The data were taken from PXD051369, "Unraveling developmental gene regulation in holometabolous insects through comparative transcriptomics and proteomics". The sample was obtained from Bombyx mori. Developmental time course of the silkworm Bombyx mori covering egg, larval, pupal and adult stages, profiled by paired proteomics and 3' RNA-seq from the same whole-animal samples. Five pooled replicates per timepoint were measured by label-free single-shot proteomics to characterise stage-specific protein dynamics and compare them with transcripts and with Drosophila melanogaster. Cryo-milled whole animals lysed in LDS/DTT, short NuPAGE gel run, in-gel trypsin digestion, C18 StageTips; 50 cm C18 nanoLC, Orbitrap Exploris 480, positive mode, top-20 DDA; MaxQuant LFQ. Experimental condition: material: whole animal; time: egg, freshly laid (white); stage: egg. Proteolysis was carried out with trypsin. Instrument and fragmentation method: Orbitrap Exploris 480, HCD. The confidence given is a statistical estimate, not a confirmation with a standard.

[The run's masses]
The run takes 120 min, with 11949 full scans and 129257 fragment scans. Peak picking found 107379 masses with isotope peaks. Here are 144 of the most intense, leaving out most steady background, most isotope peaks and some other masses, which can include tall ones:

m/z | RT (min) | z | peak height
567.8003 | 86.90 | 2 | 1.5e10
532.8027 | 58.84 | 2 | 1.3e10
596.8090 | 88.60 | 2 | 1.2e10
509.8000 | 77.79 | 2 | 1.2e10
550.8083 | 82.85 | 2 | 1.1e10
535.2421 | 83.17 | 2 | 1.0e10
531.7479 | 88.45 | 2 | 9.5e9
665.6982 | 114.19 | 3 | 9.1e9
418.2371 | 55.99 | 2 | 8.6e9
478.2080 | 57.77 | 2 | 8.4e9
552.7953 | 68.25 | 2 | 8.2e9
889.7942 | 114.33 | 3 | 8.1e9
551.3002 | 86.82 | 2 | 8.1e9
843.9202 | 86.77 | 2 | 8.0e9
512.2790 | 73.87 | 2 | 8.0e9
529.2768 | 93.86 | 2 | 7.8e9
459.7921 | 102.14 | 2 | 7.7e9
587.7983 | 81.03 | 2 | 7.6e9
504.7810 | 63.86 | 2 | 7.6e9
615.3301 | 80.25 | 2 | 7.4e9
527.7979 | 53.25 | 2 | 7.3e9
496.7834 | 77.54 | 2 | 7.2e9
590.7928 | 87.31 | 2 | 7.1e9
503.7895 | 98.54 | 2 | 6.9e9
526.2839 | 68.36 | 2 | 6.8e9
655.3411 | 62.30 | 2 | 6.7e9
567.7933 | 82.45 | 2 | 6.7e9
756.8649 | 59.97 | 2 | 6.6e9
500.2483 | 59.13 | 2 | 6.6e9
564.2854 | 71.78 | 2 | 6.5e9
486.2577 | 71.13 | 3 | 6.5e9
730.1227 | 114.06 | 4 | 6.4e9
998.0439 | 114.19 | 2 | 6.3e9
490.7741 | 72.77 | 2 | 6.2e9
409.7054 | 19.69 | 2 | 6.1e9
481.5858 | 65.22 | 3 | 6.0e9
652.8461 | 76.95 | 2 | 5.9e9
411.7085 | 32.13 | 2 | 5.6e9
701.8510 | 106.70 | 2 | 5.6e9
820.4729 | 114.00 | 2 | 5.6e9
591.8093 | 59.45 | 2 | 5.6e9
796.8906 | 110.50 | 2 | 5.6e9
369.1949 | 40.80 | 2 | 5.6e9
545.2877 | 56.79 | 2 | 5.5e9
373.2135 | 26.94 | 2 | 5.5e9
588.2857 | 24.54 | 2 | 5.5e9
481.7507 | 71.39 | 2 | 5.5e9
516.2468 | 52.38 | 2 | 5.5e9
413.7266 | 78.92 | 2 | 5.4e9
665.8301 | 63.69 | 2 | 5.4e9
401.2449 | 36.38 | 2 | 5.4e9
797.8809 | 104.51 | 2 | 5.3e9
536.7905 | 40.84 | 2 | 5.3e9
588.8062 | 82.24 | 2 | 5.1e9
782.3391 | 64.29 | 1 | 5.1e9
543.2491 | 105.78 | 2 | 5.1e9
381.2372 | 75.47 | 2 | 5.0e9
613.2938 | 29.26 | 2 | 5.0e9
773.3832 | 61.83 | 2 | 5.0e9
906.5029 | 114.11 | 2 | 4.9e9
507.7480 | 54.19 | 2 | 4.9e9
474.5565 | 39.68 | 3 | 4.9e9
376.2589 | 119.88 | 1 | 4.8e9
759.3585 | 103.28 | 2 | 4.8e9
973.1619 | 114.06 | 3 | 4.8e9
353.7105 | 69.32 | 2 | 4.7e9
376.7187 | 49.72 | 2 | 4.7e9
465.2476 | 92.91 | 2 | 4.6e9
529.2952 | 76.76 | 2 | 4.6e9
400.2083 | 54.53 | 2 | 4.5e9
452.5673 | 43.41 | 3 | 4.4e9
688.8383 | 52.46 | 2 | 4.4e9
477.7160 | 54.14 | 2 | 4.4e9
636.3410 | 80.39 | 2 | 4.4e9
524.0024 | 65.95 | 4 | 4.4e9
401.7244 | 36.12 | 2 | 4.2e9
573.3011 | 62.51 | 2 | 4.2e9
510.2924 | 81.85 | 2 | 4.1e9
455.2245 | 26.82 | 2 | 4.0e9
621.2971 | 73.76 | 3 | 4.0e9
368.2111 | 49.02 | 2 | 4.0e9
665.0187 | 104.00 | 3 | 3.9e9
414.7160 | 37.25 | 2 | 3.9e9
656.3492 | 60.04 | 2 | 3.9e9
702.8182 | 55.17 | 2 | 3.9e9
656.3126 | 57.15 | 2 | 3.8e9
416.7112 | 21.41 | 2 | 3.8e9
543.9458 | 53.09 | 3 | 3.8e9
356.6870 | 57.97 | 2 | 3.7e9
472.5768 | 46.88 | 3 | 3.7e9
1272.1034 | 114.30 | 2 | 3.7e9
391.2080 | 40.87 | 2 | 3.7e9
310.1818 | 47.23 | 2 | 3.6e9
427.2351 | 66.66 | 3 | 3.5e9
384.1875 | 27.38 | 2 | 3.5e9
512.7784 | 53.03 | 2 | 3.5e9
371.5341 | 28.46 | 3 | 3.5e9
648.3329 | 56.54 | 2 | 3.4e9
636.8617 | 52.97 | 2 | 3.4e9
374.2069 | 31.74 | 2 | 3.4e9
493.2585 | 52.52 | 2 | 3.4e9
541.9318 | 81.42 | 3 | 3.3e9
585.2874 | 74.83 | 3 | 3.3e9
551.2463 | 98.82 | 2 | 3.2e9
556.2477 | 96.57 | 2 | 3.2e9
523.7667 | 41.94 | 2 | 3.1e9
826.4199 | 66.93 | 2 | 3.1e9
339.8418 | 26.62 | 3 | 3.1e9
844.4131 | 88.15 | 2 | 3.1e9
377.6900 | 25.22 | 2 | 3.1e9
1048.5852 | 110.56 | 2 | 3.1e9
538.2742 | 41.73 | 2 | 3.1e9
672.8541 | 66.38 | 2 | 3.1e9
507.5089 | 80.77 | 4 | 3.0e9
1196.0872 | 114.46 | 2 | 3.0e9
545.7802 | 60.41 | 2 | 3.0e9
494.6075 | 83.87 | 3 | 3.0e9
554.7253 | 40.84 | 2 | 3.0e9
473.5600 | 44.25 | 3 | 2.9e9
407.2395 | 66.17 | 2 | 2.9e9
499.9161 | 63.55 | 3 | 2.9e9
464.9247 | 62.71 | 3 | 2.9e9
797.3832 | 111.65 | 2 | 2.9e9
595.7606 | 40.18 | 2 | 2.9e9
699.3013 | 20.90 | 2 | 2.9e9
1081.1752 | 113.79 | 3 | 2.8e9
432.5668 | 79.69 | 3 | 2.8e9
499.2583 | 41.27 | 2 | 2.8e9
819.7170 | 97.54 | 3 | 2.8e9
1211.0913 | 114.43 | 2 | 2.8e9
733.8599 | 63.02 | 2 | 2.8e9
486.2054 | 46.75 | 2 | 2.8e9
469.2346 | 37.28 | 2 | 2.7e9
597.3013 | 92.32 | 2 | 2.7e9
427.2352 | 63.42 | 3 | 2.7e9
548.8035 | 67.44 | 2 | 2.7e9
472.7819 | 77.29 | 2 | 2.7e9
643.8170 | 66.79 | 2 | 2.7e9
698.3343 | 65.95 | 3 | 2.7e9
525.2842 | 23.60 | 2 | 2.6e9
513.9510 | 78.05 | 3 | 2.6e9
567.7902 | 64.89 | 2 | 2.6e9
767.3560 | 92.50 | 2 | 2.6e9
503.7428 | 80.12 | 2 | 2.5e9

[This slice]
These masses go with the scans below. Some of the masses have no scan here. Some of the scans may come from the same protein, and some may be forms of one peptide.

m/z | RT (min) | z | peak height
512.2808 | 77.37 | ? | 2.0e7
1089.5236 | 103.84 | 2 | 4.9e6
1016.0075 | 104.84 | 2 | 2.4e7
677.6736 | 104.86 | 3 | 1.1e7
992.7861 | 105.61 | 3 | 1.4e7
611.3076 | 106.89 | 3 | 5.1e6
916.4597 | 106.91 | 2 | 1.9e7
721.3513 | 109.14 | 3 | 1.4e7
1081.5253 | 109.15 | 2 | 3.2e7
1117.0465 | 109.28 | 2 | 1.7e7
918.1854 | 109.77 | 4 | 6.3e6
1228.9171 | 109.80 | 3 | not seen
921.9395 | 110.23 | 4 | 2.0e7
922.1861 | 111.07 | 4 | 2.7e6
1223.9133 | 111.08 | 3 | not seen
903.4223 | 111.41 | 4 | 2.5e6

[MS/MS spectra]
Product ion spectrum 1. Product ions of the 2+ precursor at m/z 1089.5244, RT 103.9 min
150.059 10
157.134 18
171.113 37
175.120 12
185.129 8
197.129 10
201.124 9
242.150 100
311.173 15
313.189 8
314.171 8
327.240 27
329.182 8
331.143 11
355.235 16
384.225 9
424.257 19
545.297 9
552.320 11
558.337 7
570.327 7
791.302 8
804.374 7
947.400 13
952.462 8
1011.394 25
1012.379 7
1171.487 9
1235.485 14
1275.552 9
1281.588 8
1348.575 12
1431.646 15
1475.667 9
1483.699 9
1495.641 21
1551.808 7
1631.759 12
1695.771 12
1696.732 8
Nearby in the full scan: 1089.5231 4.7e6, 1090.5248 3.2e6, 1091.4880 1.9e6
Peaks accounted for: y1 +M at 150.06 | y9 at 1011.39 | y11 +SH at 1235.49 | y12 +I at 1348.58 | y13 +F at 1495.64 | y15 +SI at 1695.77 | b2 +VA at 171.11 | b3 +A at 242.15 | b4 +I at 355.24 | b6 +QS at 570.33 | b15 at 1551.81 | y3-H2O at 331.14 | y9-CH4SO at 947.40 | y11-CH4SO at 1171.49 | y13-CH4SO at 1431.65 | y15-CH4SO at 1631.76 | b6-H2O at 552.32 | a4 at 327.24 | internal AI-CO at 157.13 | internal AI at 185.13 | internal SI at 201.12 | internal IQS-H2O at 311.17 | internal AIQ at 313.19 | internal IQS at 329.18 | internal AAIQ at 384.23
ID: VAAIQSIFISHPTGEMM(ox)QAM
Est. probability: 0.65
Also possible: VAAIQSIFISHPTGEM(ox)MQAM, probability 0.35
Too few site-determining ions to place the modification firmly.

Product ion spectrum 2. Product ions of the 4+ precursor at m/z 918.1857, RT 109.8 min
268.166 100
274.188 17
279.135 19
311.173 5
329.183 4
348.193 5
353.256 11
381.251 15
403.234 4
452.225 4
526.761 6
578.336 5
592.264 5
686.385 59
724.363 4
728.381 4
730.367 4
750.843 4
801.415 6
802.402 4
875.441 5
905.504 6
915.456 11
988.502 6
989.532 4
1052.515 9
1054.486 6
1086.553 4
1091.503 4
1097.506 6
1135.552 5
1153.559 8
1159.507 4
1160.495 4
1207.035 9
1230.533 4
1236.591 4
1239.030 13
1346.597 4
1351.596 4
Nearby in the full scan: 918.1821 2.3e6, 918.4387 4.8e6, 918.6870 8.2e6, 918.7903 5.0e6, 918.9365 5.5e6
Peaks accounted for: y2 +VR at 274.19 | y3 +E at 403.23 | y6 +PSV at 686.39 | y7 +D at 801.42 | y8 +N at 915.46 | y9 +H at 1052.52 | y9^2+ at 526.76 | y10 +T at 1153.56 | y13^2+ +AEM(ox) at 750.84 | y22^2+ at 1239.03 | y28^3+ at 1054.49 | b3 +(+26)-VAA at 268.17 | b4 +I at 381.25 | y10-H2O at 1135.55 | y22-CH4SO^2+ at 1207.04 | y22-NH3^2+ at 1230.53 | b6-H2O at 578.34 | a4 at 353.26 | internal IQS-H2O at 311.17 | internal IQS at 329.18 | internal SIF at 348.19
ID: (+26)-VAAIQSIFISHPTGEMMQAMAEM(ox)THNDPSVEVR
Est. probability: 0.25
Also possible: (+26)-VAAIQSIFISHPTGEMMQAM(ox)AEMTHNDPSVEVR, probability 0.05
Too few site-determining ions to place the modification firmly.

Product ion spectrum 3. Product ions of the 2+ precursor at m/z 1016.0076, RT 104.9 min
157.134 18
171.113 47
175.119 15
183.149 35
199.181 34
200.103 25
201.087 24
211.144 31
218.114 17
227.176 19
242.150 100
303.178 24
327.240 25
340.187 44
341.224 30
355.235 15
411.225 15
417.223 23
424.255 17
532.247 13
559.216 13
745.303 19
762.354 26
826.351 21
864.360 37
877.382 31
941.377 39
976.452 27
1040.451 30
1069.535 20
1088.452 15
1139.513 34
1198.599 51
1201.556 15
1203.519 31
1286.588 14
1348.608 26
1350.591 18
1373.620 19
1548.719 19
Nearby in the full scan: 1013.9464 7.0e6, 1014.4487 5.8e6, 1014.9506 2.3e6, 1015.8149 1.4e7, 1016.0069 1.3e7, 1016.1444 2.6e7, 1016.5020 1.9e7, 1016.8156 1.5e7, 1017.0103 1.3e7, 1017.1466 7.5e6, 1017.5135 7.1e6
Peaks accounted for: y2 +QA at 218.11 | y8 at 864.36 | y10 +SH at 1088.45 | y12 +FI at 1348.61 | y14 +SI at 1548.72 | b2 +VA at 171.11 | b3 +A at 242.15 | b4 +I at 355.24 | y2-H2O at 200.10 | y2-NH3 at 201.09 | a4 at 327.24
ID: VAAIQSIFISHPTGEMMQA
Est. probability: 0.99

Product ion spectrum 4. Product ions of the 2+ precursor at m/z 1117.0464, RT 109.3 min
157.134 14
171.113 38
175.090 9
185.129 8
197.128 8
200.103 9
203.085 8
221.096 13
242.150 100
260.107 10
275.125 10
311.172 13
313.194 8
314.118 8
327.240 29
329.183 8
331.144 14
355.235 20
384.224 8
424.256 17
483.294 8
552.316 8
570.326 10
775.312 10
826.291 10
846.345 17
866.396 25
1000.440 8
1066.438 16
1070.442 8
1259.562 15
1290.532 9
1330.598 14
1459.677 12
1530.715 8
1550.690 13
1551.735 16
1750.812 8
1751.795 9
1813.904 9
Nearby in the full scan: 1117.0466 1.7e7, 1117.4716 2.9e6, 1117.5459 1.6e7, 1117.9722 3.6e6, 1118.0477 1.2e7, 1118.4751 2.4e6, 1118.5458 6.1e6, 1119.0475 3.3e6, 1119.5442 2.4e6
Against scan 3, this peptide measures about 202.08 Da heavier. Recurring here: that scan's b2, b3 and b4. Moved by the same mass: that scan's y8 to 1066.44 (y10 here), y10 to 1290.53 (y12 here), y12 to 1550.69 (y14 here), y14 to 1750.81 (y16 here).
Peaks accounted for: y2 +MA at 221.10 | y10 at 1066.44 | y12 +SH at 1290.53 | y14 +FI at 1550.69 | y16 +SI at 1750.81 | b2 +VA at 171.11 | b3 +A at 242.15 | b4 +I at 355.24 | b5 +Q at 483.29 | b6 +S at 570.33 | b17 at 1813.90 | y2-H2O at 203.09 | b6-H2O at 552.32 | a4 at 327.24 | internal AI-CO at 157.13 | internal AI at 185.13 | internal QA at 200.10 | internal MQ at 260.11 | internal IQS-H2O at 311.17 | internal IQS at 329.18 | internal MQA at 331.14 | internal AAIQ at 384.22
ID: VAAIQSIFISHPTGEMMQAMA
Est. probability: 0.99

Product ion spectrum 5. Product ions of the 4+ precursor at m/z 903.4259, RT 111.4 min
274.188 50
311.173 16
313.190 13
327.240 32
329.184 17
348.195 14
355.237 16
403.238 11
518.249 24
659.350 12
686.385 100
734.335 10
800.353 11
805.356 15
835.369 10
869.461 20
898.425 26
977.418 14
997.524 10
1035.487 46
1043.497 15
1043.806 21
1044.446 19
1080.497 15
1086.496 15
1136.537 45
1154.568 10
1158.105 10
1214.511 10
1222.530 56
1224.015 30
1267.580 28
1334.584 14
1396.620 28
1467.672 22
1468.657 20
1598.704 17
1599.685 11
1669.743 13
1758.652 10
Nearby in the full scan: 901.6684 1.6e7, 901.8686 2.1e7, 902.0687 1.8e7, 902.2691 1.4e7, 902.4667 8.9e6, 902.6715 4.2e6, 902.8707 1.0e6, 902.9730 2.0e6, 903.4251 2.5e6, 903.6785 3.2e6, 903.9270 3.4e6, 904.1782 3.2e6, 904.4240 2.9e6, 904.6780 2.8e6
Peaks accounted for: y2 +VR at 274.19 | y3 +E at 403.24 | y6 +PSV at 686.39 | y8 +N(-nh3)D at 898.43 | y9 +H at 1035.49 | y9^2+ at 518.25 | y10 +T at 1136.54 | y11 +M at 1267.58 | y12 +E at 1396.62 | y13 +A at 1467.67 | y13^2+ at 734.34 | y14 +M at 1598.70 | y15 +A at 1669.74 | y15^2+ at 835.37 | y22^2+ at 1222.53 | y24^2+ +SH at 1334.58 | b4 at 355.24 | a4 at 327.24 | internal IQS-H2O at 311.17 | internal AIQ at 313.19 | internal IQS at 329.18 | internal SIF at 348.20
ID: VAAIQSIFISHPTGEMMQAMAEMTHN(-nh3)DPSVEVR
Est. probability: 0.40

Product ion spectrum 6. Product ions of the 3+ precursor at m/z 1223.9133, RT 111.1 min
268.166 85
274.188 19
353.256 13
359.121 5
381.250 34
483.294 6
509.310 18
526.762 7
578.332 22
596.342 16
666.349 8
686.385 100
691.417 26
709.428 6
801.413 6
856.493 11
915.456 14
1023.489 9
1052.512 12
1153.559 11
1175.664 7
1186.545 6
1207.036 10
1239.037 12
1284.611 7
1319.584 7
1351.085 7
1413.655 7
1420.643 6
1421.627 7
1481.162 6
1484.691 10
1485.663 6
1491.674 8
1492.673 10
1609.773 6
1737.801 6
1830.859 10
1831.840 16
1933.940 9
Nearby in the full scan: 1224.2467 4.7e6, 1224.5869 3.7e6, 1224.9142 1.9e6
Peaks accounted for: y2 +VR at 274.19 | y6 at 686.39 | y7 +D at 801.41 | y8 +N at 915.46 | y9 +H at 1052.51 | y9^2+ at 526.76 | y10 +T at 1153.56 | y11 +M at 1284.61 | y12 +E at 1413.66 | y13 +A at 1484.69 | y22^2+ at 1239.04 | y24^2+ +SH at 1351.09 | y26^2+ +FI at 1481.16 | b3 +(+26)-VAA at 268.17 | b4 +I at 381.25 | b5 +Q at 509.31 | b6 +S at 596.34 | b7 +I at 709.43 | b8 +F at 856.49 | b27^2+ at 1492.67 | y22-CH4SO^2+ at 1207.04 | b6-H2O at 578.33 | b7-H2O at 691.42 | b11-H2O at 1175.66 | a4 at 353.26
ID: (+26)-VAAIQSIFISHPTGEMM(ox)QAMAEMTHNDPSVEVR
Est. probability: 0.30
Also possible: (+26)-VAAIQSIFISHPTGEM(ox)MQAMAEMTHNDPSVEVR, probability 0.30; (+26)-VAAIQSIFISHPTGEMMQAM(ox)AEMTHNDPSVEVR, probability 0.30
Too few site-determining ions to place the modification firmly.

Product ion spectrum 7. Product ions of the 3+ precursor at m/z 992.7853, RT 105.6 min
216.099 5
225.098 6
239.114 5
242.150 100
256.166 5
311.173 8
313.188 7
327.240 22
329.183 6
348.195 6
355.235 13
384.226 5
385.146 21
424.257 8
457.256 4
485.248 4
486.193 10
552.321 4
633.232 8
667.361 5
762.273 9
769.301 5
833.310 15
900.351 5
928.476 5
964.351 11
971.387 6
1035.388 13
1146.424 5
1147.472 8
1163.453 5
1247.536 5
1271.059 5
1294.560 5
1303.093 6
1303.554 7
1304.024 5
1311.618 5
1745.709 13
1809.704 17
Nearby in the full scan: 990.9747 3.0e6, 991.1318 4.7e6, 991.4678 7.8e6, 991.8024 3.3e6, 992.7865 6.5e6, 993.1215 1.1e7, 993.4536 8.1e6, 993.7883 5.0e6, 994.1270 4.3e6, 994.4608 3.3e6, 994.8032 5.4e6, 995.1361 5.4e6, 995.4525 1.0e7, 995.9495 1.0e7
Relative to scan 4, the neutral mass is about 743.26 Da heavier. Shared peaks include that scan's b3 and b4. Moved by the same mass: that scan's y2 to 964.35 (y8 here), y10 to 1809.70 (y16 here).
Peaks accounted for: y3 +HND at 385.15 | y4 +T at 486.19 | y5 +M(ox) at 633.23 | y6 +E at 762.27 | y7 +A at 833.31 | y8 +M at 964.35 | y9 +A at 1035.39 | y10 +Q at 1163.45 | y16 at 1809.70 | y20^2+ at 1147.47 | y22^2+ +SI at 1247.54 | b3 +VAA at 242.15 | b4 +I at 355.24 | y8-CH4SO at 900.35 | y9-CH4SO at 971.39 | y10-NH3 at 1146.42 | b6-H2O at 552.32 | a4 at 327.24 | internal QS at 216.10 | internal SH at 225.10 | internal TH at 239.11 | internal AAI at 256.17 | internal IQS-H2O at 311.17 | internal AIQ at 313.19 | internal IQS at 329.18 | internal SIF at 348.20 | internal AAIQ at 384.23 | internal FISH at 485.25
ID: VAAIQSIFISHPTGEMMQAMAEM(ox)THND
Est. probability: 0.99

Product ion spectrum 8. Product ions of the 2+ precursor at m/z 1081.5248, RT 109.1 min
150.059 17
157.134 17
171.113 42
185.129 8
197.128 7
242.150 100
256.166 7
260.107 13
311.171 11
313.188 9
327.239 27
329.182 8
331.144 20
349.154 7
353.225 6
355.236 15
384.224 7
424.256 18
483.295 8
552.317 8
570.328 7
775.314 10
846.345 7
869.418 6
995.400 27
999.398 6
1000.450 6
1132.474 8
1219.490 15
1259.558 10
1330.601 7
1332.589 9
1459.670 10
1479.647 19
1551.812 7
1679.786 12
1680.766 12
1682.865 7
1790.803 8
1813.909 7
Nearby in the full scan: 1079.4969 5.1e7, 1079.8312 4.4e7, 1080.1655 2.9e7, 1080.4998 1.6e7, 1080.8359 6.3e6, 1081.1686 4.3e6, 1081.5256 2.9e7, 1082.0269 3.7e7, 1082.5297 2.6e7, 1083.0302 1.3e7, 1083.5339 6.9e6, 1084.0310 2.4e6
Against scan 4, the neutral mass is about 71.04 Da lighter. Recurring here: scan 4's b2, b3, b4, b5, b6 and b17. Moved by the same mass: scan 4's y2 to 150.06 (y1 here), y10 to 995.40 (y9 here), y12 to 1219.49 (y11 here), y14 to 1479.65 (y13 here), y16 to 1679.79 (y15 here).
Peaks accounted for: y1 +M at 150.06 | y3 +QA at 349.15 | y9 at 995.40 | y10 +H at 1132.47 | y11 +S at 1219.49 | y12 +I at 1332.59 | y13 +F at 1479.65 | y15 +SI at 1679.79 | b2 +VA at 171.11 | b3 +A at 242.15 | b4 +I at 355.24 | b5 +Q at 483.30 | b6 +S at 570.33 | b15 at 1551.81 | b16 +M at 1682.87 | b17 +M at 1813.91 | y3-H2O at 331.14 | y16-NH3 at 1790.80 | b6-H2O at 552.32 | a4 at 327.24 | internal AI-CO at 157.13 | internal AI at 185.13 | internal AAI at 256.17 | internal MQ at 260.11 | internal IQS-H2O at 311.17 | internal AIQ at 313.19 | internal IQS at 329.18 | internal AAIQ at 384.22
ID: VAAIQSIFISHPTGEMMQAM
Est. probability: 0.99

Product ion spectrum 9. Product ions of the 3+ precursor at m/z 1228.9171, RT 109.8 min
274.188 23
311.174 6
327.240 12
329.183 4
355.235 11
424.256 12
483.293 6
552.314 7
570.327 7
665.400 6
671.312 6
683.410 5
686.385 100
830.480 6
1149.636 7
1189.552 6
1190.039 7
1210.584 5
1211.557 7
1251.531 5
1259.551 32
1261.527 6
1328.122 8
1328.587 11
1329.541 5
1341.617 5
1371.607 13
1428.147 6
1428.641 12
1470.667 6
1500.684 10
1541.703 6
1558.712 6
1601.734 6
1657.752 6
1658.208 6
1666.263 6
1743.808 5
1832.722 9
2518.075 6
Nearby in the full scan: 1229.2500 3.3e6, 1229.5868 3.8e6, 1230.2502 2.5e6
Peaks accounted for: y2 +VR at 274.19 | y6 at 686.39 | y10 at 1210.58 | y11 +M at 1341.62 | y11^2+ at 671.31 | y12 +E at 1470.67 | y13 +A at 1541.70 | y22 at 2518.08 | y22^2+ at 1259.55 | y24^2+ +SH at 1371.61 | y25^2+ +I at 1428.15 | y28^2+ +SIF at 1601.73 | b4 at 355.24 | b5 +Q at 483.29 | b6 +S at 570.33 | b7 +I at 683.41 | b8 +F at 830.48 | b6-H2O at 552.31 | b7-H2O at 665.40 | b11-H2O at 1149.64 | a4 at 327.24 | internal IQS-H2O at 311.17 | internal IQS at 329.18 | y25^2+ 13C at 1428.64
ID: VAAIQSIFISHPTGEMMQAMAEMTH(cam)NDPSVEVR
Est. probability: 0.35
Also possible: VAAIQSIFISHPTGEMMQAMAEMTHND(cam)PSVEVR, probability 0.05
Too few site-determining ions to place the modification firmly.

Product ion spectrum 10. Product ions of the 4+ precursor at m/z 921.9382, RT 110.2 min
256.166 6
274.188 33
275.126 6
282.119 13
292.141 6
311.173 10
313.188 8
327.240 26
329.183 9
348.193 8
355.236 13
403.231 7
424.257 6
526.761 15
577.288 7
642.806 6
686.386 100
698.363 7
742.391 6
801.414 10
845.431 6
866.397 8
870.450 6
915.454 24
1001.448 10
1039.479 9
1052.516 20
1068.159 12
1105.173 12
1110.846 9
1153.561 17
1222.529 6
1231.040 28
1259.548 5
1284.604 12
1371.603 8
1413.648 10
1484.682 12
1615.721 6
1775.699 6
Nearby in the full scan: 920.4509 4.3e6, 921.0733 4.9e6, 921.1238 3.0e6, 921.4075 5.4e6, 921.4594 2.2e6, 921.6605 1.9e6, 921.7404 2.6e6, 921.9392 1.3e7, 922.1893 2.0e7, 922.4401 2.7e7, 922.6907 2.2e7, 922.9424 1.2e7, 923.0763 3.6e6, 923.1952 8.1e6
Peaks accounted for: y2 +VR at 274.19 | y3 +E at 403.23 | y6 +PSV at 686.39 | y7 +D at 801.41 | y8 +N at 915.45 | y9 +H at 1052.52 | y9^2+ at 526.76 | y10 +T at 1153.56 | y10^2+ at 577.29 | y11 +M at 1284.60 | y11^2+ at 642.81 | y12 +E at 1413.65 | y13 +A at 1484.68 | y14 +M at 1615.72 | y22^2+ at 1231.04 | y24^2+ +SH(cam) at 1371.60 | y26^3+ +FI at 1001.45 | y28^3+ +SI at 1068.16 | y29^3+ +Q at 1110.85 | b4 at 355.24 | b16^2+ at 870.45 | y22-NH3^2+ at 1222.53 | a4 at 327.24 | internal AAI at 256.17 | internal SH(cam) at 282.12 | internal H(cam)P at 292.14 | internal IQS-H2O at 311.17 | internal AIQ at 313.19 | internal IQS at 329.18 | internal SIF at 348.19
ID: VAAIQSIFISH(cam)PTGEMMQAMAEMTHNDPSVEVR
Est. probability: 0.55
Also possible: VAAIQSIFISHPTGEM(cam)MQAMAEMTHNDPSVEVR, probability 0.05
Too few site-determining ions to place the modification firmly.

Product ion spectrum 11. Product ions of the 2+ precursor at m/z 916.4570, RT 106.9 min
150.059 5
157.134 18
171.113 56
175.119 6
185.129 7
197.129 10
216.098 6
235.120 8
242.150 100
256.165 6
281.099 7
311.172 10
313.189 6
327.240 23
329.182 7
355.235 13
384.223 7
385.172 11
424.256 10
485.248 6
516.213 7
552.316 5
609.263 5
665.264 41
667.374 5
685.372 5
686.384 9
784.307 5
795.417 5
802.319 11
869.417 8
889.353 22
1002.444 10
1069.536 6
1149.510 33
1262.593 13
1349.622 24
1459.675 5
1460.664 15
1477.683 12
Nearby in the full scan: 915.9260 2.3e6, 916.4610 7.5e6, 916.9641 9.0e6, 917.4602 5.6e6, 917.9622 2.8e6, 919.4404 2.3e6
Against scan 3, this peptide measures about 199.10 Da lighter. Shared peaks include that scan's b2, b3 and b4. Shifted by that mass: that scan's y8 to 665.26 (y6 here), y10 to 889.35 (y8 here), y12 to 1149.51 (y10 here), y14 to 1349.62 (y12 here).
Peaks accounted for: y1 +M at 150.06 | y2 +M at 281.10 | y6 at 665.26 | y7 +H at 802.32 | y8 +S at 889.35 | y9 +I at 1002.44 | y10 +F at 1149.51 | y11 +I at 1262.59 | y12 +S at 1349.62 | y13 +Q at 1477.68 | b2 +VA at 171.11 | b3 +A at 242.15 | b4 +I at 355.24 | y7-H2O at 784.31 | y13-H2O at 1459.68 | y13-NH3 at 1460.66 | b6-H2O at 552.32 | a4 at 327.24 | internal AI-CO at 157.13 | internal AI at 185.13 | internal QS at 216.10 | internal HP at 235.12 | internal AAI at 256.17 | internal IQS-H2O at 311.17 | internal AIQ at 313.19 | internal IQS at 329.18 | internal AAIQ at 384.22 | internal PTGE at 385.17 | internal FISH at 485.25 | internal PTGEM at 516.21
ID: VAAIQSIFISHPTGEMM
Est. probability: 0.99

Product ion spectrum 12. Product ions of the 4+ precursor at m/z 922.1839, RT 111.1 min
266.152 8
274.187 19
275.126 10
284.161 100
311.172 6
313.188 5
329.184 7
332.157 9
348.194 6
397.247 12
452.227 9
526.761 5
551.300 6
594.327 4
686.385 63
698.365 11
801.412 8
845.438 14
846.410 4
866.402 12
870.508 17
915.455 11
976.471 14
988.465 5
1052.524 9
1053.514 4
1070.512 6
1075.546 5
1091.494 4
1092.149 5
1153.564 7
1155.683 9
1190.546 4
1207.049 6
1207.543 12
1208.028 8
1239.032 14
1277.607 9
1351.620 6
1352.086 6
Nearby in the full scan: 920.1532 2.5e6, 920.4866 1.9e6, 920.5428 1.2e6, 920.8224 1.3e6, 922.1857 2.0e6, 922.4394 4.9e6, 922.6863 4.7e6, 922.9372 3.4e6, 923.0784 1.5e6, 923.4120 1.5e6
Peaks accounted for: y2 +VR at 274.19 | y6 at 686.39 | y7 +D at 801.41 | y8 +N at 915.46 | y9 +H at 1052.52 | y9^2+ at 526.76 | y10 +T at 1153.56 | y22^2+ at 1239.03 | b3 +(ac)-VAA at 284.16 | b4 +I at 397.25 | b3-H2O at 266.15 | b6-H2O at 594.33 | internal IQS-H2O at 311.17 | internal AIQ at 313.19 | internal IQS at 329.18 | internal SIF at 348.19
ID: (ac)-VAAIQSIFISHPTGEMMQAM(ox)AEMTHNDPSVEVR
Est. probability: 0.15
Also possible: (ac)-VAAIQSIFISHPTGEMM(ox)QAMAEMTHNDPSVEVR, probability 0.10; (ac)-VAAIQSIFISHPTGEM(ox)MQAMAEMTHNDPSVEVR, probability 0.10; (ac)-VAAIQSIFISHPTGEMMQAMAEM(ox)THNDPSVEVR, probability 0.05
Too few site-determining ions to place the modification firmly.

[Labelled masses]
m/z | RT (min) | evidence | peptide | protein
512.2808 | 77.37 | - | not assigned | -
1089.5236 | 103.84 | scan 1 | VAAIQSIFISHPTGEMM(ox)QAM (site uncertain) | VG
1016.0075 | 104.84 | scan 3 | VAAIQSIFISHPTGEMMQA | VG
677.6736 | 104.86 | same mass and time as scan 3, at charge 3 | VAAIQSIFISHPTGEMMQA | VG
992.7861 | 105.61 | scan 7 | VAAIQSIFISHPTGEMMQAMAEM(ox)THND | VG
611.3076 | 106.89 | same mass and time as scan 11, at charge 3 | VAAIQSIFISHPTGEMM | VG
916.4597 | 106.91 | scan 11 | VAAIQSIFISHPTGEMM | VG
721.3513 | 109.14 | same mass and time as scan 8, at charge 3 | VAAIQSIFISHPTGEMMQAM | VG
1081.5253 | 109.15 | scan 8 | VAAIQSIFISHPTGEMMQAM | VG
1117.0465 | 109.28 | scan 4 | VAAIQSIFISHPTGEMMQAMA | VG
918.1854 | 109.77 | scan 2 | (+26)-VAAIQSIFISHPTGEMMQAMAEM(ox)THNDPSVEVR (only a guess) | VG, if the peptide is right
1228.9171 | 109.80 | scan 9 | VAAIQSIFISHPTGEMMQAMAEMTH(cam)NDPSVEVR (only a guess) | VG, if the peptide is right
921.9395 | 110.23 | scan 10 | VAAIQSIFISH(cam)PTGEMMQAMAEMTHNDPSVEVR (uncertain) | VG, if the peptide is right
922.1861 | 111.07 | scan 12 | (ac)-VAAIQSIFISHPTGEMMQAM(ox)AEMTHNDPSVEVR (only a guess) | VG, if the peptide is right
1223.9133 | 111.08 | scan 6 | (+26)-VAAIQSIFISHPTGEMM(ox)QAMAEMTHNDPSVEVR (site uncertain) | VG
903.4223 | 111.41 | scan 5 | VAAIQSIFISHPTGEMMQAMAEMTHN(-nh3)DPSVEVR (only a guess) | VG, if the peptide is right

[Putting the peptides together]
- Scans 1, 3, 4, 6, 7, 8 and 11: 6 peptides of Vitellogenin (VG, Q27309). These scans cover residues 705-737 of its 1782 residues. Scans 2, 5, 9, 10 and 12 may belong here too.